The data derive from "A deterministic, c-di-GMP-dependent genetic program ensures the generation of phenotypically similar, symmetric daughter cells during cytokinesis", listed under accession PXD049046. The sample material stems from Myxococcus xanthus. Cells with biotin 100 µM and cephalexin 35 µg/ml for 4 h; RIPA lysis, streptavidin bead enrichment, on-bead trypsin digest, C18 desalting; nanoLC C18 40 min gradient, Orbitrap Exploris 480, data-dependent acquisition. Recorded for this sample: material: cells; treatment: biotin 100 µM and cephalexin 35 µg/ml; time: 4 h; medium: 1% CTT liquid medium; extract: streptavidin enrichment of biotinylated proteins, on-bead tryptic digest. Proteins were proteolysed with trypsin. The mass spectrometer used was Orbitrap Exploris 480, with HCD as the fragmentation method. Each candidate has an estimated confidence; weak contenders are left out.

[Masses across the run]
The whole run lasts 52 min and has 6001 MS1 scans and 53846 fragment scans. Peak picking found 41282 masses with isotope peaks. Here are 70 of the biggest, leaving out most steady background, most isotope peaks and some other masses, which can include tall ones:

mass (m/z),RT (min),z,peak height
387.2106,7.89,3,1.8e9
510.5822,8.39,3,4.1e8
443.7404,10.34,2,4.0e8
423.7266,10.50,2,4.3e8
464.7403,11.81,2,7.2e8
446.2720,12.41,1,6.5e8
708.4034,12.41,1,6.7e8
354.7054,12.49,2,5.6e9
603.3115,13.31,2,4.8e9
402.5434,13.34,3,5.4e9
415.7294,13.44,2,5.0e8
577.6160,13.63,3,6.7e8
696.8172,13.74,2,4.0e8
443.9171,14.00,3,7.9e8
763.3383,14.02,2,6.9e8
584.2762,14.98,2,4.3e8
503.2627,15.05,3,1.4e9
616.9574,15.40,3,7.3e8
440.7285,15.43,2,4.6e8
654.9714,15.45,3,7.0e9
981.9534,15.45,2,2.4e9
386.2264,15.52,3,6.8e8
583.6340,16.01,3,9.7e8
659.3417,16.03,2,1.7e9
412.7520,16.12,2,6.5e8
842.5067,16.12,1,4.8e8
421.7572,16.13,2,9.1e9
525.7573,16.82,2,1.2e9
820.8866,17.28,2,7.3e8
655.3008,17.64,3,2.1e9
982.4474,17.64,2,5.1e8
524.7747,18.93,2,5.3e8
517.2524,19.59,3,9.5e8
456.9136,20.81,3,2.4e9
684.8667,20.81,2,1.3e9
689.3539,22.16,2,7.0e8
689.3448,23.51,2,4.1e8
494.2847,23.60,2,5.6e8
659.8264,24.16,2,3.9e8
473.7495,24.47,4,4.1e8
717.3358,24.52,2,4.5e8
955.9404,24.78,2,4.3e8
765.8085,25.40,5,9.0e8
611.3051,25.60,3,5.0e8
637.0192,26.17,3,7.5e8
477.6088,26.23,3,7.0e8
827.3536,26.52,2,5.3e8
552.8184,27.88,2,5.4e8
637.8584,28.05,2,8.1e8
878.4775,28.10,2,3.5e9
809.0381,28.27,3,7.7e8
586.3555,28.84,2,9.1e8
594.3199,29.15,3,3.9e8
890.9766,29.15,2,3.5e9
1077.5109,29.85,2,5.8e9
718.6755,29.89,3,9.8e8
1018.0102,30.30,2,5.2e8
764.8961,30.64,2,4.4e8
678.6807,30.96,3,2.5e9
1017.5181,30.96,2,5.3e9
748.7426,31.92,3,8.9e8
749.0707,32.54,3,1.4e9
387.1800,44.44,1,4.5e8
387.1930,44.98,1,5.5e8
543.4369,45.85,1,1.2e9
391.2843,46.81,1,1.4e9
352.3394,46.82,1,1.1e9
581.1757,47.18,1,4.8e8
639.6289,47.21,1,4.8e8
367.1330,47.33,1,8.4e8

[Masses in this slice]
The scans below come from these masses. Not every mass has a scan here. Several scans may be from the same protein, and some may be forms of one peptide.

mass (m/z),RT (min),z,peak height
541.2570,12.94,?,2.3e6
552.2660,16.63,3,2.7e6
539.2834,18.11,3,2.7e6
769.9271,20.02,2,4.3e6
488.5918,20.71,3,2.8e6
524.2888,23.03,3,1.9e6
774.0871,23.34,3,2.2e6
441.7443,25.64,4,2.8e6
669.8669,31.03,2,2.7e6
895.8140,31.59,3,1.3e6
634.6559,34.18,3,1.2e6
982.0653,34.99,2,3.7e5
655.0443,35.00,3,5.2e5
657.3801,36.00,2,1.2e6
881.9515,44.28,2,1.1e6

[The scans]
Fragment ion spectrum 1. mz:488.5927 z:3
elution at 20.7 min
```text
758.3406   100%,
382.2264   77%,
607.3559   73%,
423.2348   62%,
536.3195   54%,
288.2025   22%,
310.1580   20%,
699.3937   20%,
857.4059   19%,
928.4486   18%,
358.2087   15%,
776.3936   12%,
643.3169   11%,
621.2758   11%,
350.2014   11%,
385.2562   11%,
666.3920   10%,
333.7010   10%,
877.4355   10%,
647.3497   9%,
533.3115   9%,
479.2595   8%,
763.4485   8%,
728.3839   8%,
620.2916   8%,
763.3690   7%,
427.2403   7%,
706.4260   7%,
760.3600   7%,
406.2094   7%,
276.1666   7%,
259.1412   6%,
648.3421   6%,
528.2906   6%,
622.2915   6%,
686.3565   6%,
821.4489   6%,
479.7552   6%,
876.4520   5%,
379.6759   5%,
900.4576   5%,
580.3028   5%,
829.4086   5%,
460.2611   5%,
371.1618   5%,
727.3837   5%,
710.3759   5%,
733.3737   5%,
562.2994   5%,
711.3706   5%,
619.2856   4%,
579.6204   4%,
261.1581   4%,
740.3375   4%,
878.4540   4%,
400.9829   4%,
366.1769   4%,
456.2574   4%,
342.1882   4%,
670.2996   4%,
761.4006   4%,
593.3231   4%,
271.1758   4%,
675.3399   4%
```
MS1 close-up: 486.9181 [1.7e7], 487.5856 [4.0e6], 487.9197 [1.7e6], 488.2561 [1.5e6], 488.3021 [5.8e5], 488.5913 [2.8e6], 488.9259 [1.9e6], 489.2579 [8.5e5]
Identified fragments: 259.1412 is y2-NH3, 261.1581 is internal IF, 276.1666 is y2, 371.1618 is b7-NH3++, 379.6759 is b7++, 406.2094 is y3-NH3, 423.2348 is y3, 427.2403 is b4, 528.2906 is b5, 536.3195 is y4, 607.3559 is y5, 643.3169 is b6, 706.4260 is y6, 740.3375 is b7-H2O, 758.3406 is b7, 821.4489 is y7, 857.4059 is b8, 900.4576 is a9, 928.4486 is b9
Best match: GRVNTDDVAIFTR
Confidence: near certain
Source protein: Type II secretion system protein GspF (BHS09_12035, A0AAE6FYM1)

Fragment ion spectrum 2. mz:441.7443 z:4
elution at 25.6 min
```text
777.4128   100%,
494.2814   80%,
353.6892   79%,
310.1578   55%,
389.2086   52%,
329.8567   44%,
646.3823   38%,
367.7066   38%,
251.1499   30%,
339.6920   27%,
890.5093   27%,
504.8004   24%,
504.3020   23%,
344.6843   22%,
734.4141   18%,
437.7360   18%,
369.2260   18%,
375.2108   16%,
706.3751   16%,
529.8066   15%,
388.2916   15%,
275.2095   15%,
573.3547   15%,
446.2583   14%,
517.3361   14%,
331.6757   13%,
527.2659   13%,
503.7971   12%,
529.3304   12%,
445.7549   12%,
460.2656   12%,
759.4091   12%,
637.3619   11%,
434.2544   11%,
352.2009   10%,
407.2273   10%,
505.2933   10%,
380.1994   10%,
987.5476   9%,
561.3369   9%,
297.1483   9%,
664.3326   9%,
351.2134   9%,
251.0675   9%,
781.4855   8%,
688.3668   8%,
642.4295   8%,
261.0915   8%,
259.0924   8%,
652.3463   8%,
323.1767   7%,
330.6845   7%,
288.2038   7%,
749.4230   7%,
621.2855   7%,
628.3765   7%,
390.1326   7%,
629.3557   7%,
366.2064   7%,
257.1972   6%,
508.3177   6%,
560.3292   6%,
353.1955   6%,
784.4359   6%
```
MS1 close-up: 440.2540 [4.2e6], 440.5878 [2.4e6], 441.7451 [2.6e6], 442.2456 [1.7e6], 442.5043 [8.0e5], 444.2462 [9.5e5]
Identified fragments: 251.1499 is b2, 257.1972 is y2-H2O, 259.0924 is internal EE, 261.0915 is internal ME, 275.2095 is y2, 329.8567 is b7+++, 344.6843 is b4-H2O++, 352.2009 is b3, 353.6892 is b4++, 380.1994 is b5-H2O++, 388.2916 is y3, 389.2086 is b5++, 390.1326 is internal MEE, 437.7360 is b6++, 445.7549 is y7++, 494.2814 is b7++, 517.3361 is y4, 527.2659 is internal TK[+226.0776]A, 529.8066 is y9++, 628.3765 is y5-H2O, 629.3557 is y5-NH3, 646.3823 is y5, 664.3326 is internal HTK[+226.0776]A, 688.3668 is b4-H2O, 706.3751 is b4, 759.4091 is b5-H2O, 777.4128 is b5, 890.5093 is y7, 987.5476 is b7
Best match: LHTK[+226.0776]APLMEELKK
Confidence: very likely
Source protein: Signal recognition particle receptor FtsY (ftsY, A0AAE6KUV8)

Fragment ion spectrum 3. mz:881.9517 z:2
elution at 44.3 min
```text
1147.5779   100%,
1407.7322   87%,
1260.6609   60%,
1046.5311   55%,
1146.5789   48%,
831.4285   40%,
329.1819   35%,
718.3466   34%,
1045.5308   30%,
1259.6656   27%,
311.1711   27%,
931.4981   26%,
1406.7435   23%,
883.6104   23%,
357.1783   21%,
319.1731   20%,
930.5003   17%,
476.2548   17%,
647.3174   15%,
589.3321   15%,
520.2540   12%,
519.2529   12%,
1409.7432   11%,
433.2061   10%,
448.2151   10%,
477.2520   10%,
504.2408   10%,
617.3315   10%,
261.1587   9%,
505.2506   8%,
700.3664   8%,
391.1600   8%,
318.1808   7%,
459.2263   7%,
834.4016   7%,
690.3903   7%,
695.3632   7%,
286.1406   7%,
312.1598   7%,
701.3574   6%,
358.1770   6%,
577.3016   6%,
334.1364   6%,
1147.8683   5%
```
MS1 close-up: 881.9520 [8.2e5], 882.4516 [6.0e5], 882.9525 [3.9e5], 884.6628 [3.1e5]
Identified fragments: 286.1406 is internal DGI, 318.1808 is internal GIF, 319.1731 is y3, 329.1819 is a4, 357.1783 is b4, 433.2061 is internal DGIF, 448.2151 is y4, 476.2548 is a5, 504.2408 is b5, 519.2529 is y5, 589.3321 is a6, 617.3315 is b6, 647.3174 is y6, 695.3632 is y13-NH3++, 700.3664 is b7-H2O, 718.3466 is y7, 831.4285 is y8, 930.5003 is y9, 1045.5308 is y10, 1146.5789 is y11, 1259.6656 is y12, 1406.7435 is y13
Best match: ADGIFLTDVLAQAEGSR
Confidence: near certain
Source protein: Type II secretion system protein GspF (BHS09_12035, A0AAE6FYM1)

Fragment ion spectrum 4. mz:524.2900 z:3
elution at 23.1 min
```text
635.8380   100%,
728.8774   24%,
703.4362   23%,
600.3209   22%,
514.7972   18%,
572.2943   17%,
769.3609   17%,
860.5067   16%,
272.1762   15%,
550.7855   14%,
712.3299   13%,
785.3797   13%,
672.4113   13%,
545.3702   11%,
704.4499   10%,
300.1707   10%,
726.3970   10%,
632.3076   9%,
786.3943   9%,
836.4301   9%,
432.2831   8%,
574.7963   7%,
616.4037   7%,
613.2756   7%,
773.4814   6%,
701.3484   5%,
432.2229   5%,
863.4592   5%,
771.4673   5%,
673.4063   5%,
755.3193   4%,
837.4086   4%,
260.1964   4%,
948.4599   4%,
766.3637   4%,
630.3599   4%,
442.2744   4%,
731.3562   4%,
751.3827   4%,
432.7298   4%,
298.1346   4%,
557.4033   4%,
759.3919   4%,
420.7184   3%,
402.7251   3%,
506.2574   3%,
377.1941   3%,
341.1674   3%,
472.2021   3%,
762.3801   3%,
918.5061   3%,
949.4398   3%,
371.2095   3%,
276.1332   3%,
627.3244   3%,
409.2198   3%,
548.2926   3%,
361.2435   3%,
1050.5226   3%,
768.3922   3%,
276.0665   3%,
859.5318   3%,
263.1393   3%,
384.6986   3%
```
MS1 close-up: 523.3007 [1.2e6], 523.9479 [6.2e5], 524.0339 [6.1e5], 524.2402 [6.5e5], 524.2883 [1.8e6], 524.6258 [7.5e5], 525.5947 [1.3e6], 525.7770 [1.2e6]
Identified fragments: 276.1332 is b2, 298.1346 is b5-H2O++, 361.2435 is y3, 432.2831 is y4, 545.3702 is y5, 613.2756 is b5, 616.4037 is y6, 703.4362 is y7, 712.3299 is b6, 769.3609 is b7, 859.5318 is y9
Best match: QFHEAVGVSAIALTK
Confidence: very likely
Source protein: Signal recognition particle receptor FtsY (ftsY, A0AAE6KUV8)

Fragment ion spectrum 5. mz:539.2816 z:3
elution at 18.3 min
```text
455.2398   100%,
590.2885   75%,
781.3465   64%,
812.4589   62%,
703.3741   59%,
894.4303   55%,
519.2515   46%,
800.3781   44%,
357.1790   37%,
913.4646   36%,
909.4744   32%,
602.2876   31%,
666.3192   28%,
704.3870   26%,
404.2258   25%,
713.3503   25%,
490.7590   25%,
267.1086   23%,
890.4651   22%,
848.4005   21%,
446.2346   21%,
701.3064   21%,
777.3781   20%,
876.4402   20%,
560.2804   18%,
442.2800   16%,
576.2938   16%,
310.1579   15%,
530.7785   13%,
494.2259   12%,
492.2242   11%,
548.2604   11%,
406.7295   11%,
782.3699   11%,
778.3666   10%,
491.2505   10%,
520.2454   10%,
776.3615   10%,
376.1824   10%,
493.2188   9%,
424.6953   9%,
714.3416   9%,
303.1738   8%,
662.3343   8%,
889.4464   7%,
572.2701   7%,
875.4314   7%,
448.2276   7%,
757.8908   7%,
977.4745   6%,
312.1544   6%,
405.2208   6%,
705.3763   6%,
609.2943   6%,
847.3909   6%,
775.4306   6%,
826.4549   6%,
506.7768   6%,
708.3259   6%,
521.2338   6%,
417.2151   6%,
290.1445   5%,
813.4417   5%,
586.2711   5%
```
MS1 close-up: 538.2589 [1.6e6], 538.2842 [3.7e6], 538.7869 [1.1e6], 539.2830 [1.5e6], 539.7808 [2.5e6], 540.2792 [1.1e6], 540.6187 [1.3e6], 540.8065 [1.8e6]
Identified fragments: 303.1738 is y3, 312.1544 is b3-NH3, 404.2258 is y4, 448.2276 is b9-H2O++, 506.7768 is y10-H2O++, 519.2515 is y5, 572.2701 is y6-H2O, 590.2885 is y6, 701.3064 is b7, 703.3741 is y7, 782.3699 is b8-H2O, 800.3781 is b8, 913.4646 is b9
Best match: AKEEGADVIIADTAGR
Confidence: toss-up
Runners-up: AKEEGADVLIADTAGR - toss-up
These differ only by I and L, which have the same mass.
Source protein: Signal recognition particle receptor FtsY (ftsY, A0AAE6KUV8)
Likely interfering peptide: ALLDGYAAER, 2+, precursor 539.78. Ions: 446.2346 is y4, 609.2943 is y5, 666.3192 is y6, 781.3465 is y7, 894.4303 is y8

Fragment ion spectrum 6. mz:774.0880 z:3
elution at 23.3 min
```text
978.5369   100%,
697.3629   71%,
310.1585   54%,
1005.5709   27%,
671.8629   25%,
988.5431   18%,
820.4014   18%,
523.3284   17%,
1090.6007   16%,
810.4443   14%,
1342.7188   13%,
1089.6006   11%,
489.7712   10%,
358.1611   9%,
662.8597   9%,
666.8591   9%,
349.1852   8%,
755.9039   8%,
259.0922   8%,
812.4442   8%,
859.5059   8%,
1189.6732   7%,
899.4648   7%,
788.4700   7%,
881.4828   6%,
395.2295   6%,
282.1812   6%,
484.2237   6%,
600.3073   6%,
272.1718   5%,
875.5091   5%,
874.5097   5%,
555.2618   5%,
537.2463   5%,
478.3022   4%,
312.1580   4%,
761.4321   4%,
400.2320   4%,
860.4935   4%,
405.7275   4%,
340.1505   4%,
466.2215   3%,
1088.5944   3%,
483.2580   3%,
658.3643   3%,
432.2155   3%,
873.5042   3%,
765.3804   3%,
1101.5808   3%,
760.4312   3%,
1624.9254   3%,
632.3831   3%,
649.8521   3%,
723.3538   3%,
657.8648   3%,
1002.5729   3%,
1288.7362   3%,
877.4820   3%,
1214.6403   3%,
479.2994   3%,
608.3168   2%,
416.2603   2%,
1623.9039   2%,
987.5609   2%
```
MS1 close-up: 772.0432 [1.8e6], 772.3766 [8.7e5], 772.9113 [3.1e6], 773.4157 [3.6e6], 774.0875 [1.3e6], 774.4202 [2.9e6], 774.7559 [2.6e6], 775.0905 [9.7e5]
Identified fragments: 272.1718 is y2, 282.1812 is internal PAL, 349.1852 is y6++, 395.2295 is internal PPTV, 400.2320 is y3, 405.7275 is y7++, 484.2237 is internal EK[+226.0776], 489.7712 is y9++, 523.3284 is b5, 537.2463 is internal AEK[+226.0776]-H2O, 555.2618 is internal AEK[+226.0776], 600.3073 is y5, 662.8597 is b11-H2O++, 666.8591 is y10++, 671.8629 is b11++, 697.3629 is y6, 723.3538 is internal PAAEK[+226.0776], 755.9039 is b13++, 788.4700 is b8, 810.4443 is y7, 812.4442 is b14++, 820.4014 is internal PPAAEK[+226.0776], 859.5059 is b9, 881.4828 is y8, 899.4648 is y15++, 978.5369 is y9, 988.5431 is b10, 1342.7188 is b11, 1623.9039 is b14
Best match: KPPTVPPAAEK[+226.0776]PALPAEQPR
Confidence: very likely
Source protein: Signal recognition particle receptor FtsY (ftsY, A0AAE6KUV8)

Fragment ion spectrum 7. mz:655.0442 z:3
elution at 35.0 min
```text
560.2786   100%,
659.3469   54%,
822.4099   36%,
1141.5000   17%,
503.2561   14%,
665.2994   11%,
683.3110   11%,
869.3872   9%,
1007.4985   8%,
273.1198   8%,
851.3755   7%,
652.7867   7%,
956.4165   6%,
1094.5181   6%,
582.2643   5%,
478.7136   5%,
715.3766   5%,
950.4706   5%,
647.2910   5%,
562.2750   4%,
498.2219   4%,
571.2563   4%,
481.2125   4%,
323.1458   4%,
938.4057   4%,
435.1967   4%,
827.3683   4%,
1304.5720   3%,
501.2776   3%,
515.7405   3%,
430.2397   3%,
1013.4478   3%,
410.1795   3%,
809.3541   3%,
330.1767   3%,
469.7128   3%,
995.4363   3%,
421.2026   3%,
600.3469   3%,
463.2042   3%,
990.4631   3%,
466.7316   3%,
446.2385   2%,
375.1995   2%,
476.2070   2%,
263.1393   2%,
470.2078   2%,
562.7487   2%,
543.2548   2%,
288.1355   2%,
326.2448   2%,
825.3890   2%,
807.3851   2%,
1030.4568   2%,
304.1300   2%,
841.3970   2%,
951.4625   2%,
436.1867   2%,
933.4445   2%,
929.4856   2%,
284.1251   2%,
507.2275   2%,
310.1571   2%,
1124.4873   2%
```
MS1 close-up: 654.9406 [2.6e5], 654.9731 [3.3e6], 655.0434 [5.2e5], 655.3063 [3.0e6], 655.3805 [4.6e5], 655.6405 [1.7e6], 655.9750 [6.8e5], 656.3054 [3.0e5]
Identified fragments: 326.2448 is b3, 430.2397 is y4, 501.2776 is y5, 600.3469 is y6, 715.3766 is y7
Best match: VLLLAPADLQTLDVAPSAR
Confidence: very likely
Source protein: Isoleucine--tRNA ligase (ileS, Q1CZ22)
Likely interfering peptide: NAHSATTWSGQYVGGAEAR, 3+, precursor 654.97. Ions: 323.1458 is b3, 375.1995 is y3, 410.1795 is b4, 446.2385 is y4, 481.2125 is b5, 503.2561 is y5, 560.2786 is y6, 582.2643 is b6, 659.3469 is y7, 683.3110 is b7, 822.4099 is y8, 869.3872 is b8, 950.4706 is y9, 956.4165 is b9, 1013.4478 is b10, 1094.5181 is y11, 1141.5000 is b11, 1304.5720 is b12

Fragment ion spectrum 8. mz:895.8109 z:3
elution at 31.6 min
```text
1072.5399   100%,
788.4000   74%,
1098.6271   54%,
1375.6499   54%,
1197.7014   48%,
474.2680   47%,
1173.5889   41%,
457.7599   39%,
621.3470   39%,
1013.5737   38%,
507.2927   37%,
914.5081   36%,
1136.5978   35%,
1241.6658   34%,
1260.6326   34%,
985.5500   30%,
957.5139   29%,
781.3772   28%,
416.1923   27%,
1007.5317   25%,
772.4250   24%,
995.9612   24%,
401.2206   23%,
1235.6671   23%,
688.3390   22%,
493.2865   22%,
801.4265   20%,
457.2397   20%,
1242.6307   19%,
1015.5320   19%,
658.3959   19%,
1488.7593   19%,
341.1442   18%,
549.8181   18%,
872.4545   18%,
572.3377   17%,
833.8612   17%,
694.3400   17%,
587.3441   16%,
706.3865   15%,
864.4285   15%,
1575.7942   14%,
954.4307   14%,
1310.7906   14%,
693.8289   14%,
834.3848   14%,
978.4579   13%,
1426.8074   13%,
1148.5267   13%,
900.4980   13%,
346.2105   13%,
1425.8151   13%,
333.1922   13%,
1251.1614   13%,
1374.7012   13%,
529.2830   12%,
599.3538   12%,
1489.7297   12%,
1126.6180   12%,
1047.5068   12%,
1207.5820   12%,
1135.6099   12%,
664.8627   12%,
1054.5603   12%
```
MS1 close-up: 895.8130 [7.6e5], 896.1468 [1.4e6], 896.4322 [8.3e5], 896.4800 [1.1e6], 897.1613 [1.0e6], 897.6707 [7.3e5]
Identified fragments: 346.2105 is y3, 457.2397 is y4-NH3, 474.2680 is y4, 493.2865 is b10++, 507.2927 is b6, 549.8181 is b11++, 587.3441 is y5, 599.3538 is b12++, 658.3959 is y6, 688.3390 is y13++, 772.4250 is y7, 872.4545 is b9, 900.4980 is y8, 957.5139 is y9, 985.5500 is b10, 1072.5399 is y10, 1098.6271 is b11, 1173.5889 is y11, 1197.7014 is b12, 1242.6307 is y12-H2O, 1251.1614 is y24++, 1260.6326 is y12, 1310.7906 is b13, 1375.6499 is y13, 1425.8151 is b14, 1426.8074 is b14 isotope
Best match: ALPGAPHEVLLVLDSTN[+0.9840]GQNAIQQAK
Confidence: near certain
Source protein: Signal recognition particle receptor FtsY (ftsY, A0AAE6KUV8)

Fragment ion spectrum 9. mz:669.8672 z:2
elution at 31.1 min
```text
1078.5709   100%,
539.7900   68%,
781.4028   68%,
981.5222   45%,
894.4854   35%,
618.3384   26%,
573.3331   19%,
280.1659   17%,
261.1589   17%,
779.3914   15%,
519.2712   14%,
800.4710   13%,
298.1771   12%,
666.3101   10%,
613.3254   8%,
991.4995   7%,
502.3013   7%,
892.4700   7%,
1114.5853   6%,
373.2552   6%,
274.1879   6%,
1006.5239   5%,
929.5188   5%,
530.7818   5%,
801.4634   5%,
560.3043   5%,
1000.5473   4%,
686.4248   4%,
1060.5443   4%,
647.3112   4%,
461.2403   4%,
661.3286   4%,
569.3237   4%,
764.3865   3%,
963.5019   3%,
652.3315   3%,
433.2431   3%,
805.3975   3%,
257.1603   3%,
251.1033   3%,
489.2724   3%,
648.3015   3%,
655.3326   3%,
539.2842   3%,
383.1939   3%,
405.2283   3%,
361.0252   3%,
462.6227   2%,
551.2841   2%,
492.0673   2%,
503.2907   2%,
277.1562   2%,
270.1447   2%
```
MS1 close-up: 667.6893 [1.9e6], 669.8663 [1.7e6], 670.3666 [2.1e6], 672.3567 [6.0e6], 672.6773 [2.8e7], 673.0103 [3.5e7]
Identified fragments: 257.1603 is y2-NH3, 261.1589 is b2, 274.1879 is y2, 277.1562 is internal IY, 280.1659 is internal PSI-H2O, 298.1771 is internal PSI, 405.2283 is y3, 461.2403 is internal PSIY, 519.2712 is y4, 530.7818 is y9-H2O++, 539.7900 is y9++, 560.3043 is internal PSIYV, 613.3254 is y10++, 618.3384 is y5, 781.4028 is y6, 894.4854 is y7, 963.5019 is y8-H2O, 981.5222 is y8, 1078.5709 is y9
Best match: IFPSIYVNMVR
Confidence: near certain
Source protein: Type II secretion system protein GspF (BHS09_12035, A0AAE6FYM1)
Likely interfering peptide: KTSYADILNAENLAEVVR, 3+, precursor 669.36. Ions: 373.2552 is y3, 502.3013 is y4, 551.2841 is b5, 573.3331 is y5, 666.3101 is b6, 686.4248 is y6, 779.3914 is b7, 1000.5473 is y9, 1006.5239 is b9, 1114.5853 is y10

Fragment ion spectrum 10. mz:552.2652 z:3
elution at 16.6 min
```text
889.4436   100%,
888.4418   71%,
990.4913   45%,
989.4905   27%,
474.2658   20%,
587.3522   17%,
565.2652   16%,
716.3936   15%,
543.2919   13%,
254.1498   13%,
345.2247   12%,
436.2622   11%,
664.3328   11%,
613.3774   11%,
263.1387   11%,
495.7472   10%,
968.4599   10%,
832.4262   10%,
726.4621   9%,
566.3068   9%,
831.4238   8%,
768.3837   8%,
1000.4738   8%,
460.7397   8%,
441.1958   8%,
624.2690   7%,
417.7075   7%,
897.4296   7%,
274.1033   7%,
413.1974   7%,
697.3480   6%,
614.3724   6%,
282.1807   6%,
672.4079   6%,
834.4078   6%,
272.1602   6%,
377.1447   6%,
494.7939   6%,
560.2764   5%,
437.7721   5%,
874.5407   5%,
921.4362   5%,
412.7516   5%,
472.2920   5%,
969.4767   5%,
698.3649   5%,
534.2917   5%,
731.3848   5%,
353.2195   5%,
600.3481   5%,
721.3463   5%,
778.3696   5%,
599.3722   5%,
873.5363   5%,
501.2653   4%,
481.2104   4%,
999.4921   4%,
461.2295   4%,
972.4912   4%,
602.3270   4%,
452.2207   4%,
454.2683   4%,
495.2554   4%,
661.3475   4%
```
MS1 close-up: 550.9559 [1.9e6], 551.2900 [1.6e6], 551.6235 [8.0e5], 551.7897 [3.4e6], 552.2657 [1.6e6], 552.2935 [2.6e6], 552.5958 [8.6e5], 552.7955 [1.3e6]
Identified fragments: 566.3068 is y5, 697.3480 is y6, 721.3463 is y14++, 768.3837 is y7, 778.3696 is y15++, 897.4296 is y8, 968.4599 is y9
Best match: VNEGSSLAEAMGQHPK
Confidence: very likely
Source protein: Type II secretion system protein GspF (BHS09_12035, A0AAE6FYM1)
Likely interfering peptide: LTGDELEAVR, 2+, precursor 551.79. Ions: 272.1602 is b3, 345.2247 is y3, 474.2658 is y4, 587.3522 is y5, 716.3936 is y6, 831.4238 is y7, 888.4418 is y8, 989.4905 is y9

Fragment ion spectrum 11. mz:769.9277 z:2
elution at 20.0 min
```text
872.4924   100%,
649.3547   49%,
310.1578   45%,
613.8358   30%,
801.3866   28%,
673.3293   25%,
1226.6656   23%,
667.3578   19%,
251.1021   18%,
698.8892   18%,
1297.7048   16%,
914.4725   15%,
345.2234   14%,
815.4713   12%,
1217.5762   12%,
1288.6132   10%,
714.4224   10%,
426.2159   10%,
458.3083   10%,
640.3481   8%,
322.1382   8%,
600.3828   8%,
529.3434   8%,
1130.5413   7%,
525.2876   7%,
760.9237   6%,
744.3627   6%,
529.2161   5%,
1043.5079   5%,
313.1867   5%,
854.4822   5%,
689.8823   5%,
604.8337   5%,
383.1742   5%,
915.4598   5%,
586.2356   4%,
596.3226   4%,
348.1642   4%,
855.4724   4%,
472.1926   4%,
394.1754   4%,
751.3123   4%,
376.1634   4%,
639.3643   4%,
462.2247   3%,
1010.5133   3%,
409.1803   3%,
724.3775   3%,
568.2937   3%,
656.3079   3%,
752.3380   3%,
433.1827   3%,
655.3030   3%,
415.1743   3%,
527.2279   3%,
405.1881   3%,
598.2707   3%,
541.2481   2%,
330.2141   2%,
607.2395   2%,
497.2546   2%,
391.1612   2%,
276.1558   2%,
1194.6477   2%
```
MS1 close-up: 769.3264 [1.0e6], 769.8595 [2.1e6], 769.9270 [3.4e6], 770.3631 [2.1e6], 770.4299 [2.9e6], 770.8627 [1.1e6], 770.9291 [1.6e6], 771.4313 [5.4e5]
Identified fragments: 313.1867 is b4, 345.2234 is y3, 426.2159 is internal AK[+226.0776], 458.3083 is y4, 525.2876 is internal VAK[+226.0776], 529.3434 is y5, 596.3226 is internal AVAK[+226.0776], 600.3828 is y6, 604.8337 is y10-H2O++, 613.8358 is y10++, 639.3643 is a5, 640.3481 is y11-H2O++, 649.3547 is y11++, 667.3578 is b5, 689.8823 is y12-H2O++, 698.8892 is y12++, 714.4224 is y7, 724.3775 is b6, 760.9237 is precursor-H2O++, 815.4713 is y8, 854.4822 is y9-H2O, 855.4724 is y9-NH3, 872.4924 is y9, 1010.5133 is b9, 1226.6656 is y10, 1297.7048 is y11
Best match: AAVAK[+226.0776]GTNAALVAR
Confidence: very likely
Source protein: Type II secretion system protein GspF (BHS09_12035, A0AAE6FYM1)

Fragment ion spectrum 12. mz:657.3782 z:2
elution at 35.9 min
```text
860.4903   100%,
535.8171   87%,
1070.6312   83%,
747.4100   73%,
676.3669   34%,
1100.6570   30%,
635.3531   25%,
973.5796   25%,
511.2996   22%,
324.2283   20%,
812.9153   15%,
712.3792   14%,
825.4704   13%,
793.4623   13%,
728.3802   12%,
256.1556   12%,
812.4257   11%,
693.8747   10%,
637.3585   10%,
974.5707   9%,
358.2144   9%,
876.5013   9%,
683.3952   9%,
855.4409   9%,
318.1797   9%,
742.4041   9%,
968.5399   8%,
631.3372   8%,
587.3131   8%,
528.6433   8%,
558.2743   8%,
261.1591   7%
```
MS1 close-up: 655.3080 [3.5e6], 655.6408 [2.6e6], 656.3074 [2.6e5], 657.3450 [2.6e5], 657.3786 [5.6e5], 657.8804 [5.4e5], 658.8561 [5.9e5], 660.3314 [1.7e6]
Identified fragments: 324.2283 is internal PLL, 535.8171 is y10++, 587.3131 is y5-H2O, 676.3669 is y6, 747.4100 is y7, 860.4903 is y8, 973.5796 is y9, 1070.6312 is y10
Best match: SGVPLLAAMDIVK
Confidence: very likely
Source protein: Type II secretion system protein GspF (BHS09_12035, A0AAE6FYM1)

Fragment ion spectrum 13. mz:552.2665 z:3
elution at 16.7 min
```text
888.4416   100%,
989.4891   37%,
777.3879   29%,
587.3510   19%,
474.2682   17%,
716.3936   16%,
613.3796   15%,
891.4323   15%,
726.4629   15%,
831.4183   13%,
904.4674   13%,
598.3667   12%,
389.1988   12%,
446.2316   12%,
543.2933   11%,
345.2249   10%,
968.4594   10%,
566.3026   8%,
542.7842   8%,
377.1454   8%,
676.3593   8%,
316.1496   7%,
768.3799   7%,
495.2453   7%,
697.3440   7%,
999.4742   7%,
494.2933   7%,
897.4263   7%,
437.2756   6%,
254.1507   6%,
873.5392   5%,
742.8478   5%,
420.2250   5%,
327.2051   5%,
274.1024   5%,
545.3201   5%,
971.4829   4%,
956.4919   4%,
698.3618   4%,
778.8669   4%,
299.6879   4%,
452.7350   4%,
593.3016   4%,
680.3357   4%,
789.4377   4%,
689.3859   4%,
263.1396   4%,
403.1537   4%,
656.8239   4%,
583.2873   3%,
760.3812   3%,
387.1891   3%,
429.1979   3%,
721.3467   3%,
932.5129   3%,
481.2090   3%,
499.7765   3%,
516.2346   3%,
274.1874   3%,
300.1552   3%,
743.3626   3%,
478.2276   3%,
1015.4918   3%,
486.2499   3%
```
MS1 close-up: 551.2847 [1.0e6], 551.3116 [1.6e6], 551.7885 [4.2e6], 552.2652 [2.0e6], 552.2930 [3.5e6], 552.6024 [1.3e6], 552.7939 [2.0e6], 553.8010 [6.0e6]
The same precursor as scan 10 and at about the same time. The peaks in common include that scan's y5, y6, y7, y8, y9 and y14++.
Identified fragments: 566.3026 is y5, 656.8239 is y13++, 697.3440 is y6, 721.3467 is y14++, 768.3799 is y7, 897.4263 is y8, 968.4594 is y9
Best match: VNEGSSLAEAMGQHPK
Confidence: very likely
Source protein: Type II secretion system protein GspF (BHS09_12035, A0AAE6FYM1)
Likely interfering peptide: LTGDELEAVR, 2+, precursor 551.79. Ions: 274.1874 is y2, 345.2249 is y3, 387.1891 is b4, 474.2682 is y4, 587.3510 is y5, 716.3936 is y6, 831.4183 is y7, 888.4416 is y8, 989.4891 is y9

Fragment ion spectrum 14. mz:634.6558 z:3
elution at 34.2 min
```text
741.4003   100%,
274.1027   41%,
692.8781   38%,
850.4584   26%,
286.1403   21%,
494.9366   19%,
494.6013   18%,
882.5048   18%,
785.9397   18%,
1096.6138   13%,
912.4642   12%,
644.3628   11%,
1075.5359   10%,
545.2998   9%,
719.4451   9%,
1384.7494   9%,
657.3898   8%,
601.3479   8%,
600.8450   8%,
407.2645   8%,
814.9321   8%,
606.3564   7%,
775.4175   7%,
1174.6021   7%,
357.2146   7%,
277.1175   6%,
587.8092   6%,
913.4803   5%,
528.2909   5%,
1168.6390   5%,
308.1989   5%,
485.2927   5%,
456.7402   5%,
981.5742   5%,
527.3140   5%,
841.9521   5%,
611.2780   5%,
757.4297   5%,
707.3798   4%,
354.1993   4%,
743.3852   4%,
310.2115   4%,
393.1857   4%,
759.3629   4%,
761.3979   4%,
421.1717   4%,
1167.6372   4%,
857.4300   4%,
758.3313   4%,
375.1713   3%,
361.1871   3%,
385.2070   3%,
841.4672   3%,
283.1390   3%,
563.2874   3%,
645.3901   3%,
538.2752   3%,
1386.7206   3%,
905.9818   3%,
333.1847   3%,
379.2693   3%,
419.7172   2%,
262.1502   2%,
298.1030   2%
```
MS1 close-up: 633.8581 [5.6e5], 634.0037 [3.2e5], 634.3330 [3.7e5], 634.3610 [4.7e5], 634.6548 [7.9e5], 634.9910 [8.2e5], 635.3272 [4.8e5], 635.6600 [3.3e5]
Identified fragments: 274.1027 is b3, 277.1175 is internal EF, 308.1989 is internal PPL, 310.2115 is internal PLV, 361.1871 is y3, 421.1717 is b4, 456.7402 is y8++, 538.2752 is y9++, 545.2998 is y5, 587.8092 is y10++, 644.3628 is y6, 692.8781 is y12++, 741.4003 is y13++, 775.4175 is y7, 814.9321 is y14++, 912.4642 is y8, 1075.5359 is y9, 1174.6021 is y10, 1384.7494 is y12
Best match: SGEFPPLVYHMVAIGER
Confidence: near certain
Source protein: Type II secretion system protein GspF (BHS09_12035, A0AAE6FYM1)
Likely interfering peptide: VADVYLAQLFK, 2+, precursor 633.86. Ions: 286.1403 is b3, 385.2070 is b4, 407.2645 is y3, 719.4451 is y6, 882.5048 is y7, 981.5742 is y8, 1167.6372 is y10

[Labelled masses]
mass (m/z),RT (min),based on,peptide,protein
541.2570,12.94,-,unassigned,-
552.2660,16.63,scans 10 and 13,VNEGSSLAEAMGQHPK,Type II secretion system protein GspF (A0AAE6FYM1)
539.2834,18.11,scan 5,AKEEGADVIIADTAGR (I or L uncertain),ftsY
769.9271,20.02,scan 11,AAVAK[+226.0776]GTNAALVAR,Type II secretion system protein GspF (A0AAE6FYM1)
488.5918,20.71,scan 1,GRVNTDDVAIFTR,Type II secretion system protein GspF (A0AAE6FYM1)
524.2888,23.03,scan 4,QFHEAVGVSAIALTK,ftsY
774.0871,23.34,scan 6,KPPTVPPAAEK[+226.0776]PALPAEQPR,ftsY
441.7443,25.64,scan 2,LHTK[+226.0776]APLMEELKK,ftsY
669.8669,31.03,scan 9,IFPSIYVNMVR,Type II secretion system protein GspF (A0AAE6FYM1)
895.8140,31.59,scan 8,ALPGAPHEVLLVLDSTN[+0.9840]GQNAIQQAK,ftsY
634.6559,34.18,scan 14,SGEFPPLVYHMVAIGER,Type II secretion system protein GspF (A0AAE6FYM1)
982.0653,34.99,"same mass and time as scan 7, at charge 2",VLLLAPADLQTLDVAPSAR,ileS
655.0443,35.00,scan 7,VLLLAPADLQTLDVAPSAR,ileS
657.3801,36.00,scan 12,SGVPLLAAMDIVK,Type II secretion system protein GspF (A0AAE6FYM1)
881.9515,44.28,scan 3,ADGIFLTDVLAQAEGSR,Type II secretion system protein GspF (A0AAE6FYM1)

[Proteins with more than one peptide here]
- Scans 1, 3, 9, 10, 11, 12, 13 and 14: 7 peptides of Type II secretion system protein GspF (BHS09_12035, A0AAE6FYM1). These scans cover residues 34-64, 74-86, 125-151, 297-309 and 341-357 of its 418 residues.
- Scans 2, 4, 5, 6 and 8: 5 peptides of Signal recognition particle receptor FtsY (ftsY, A0AAE6KUV8). These scans cover residues 76-95, 398-426 and 434-474 of its 521 residues.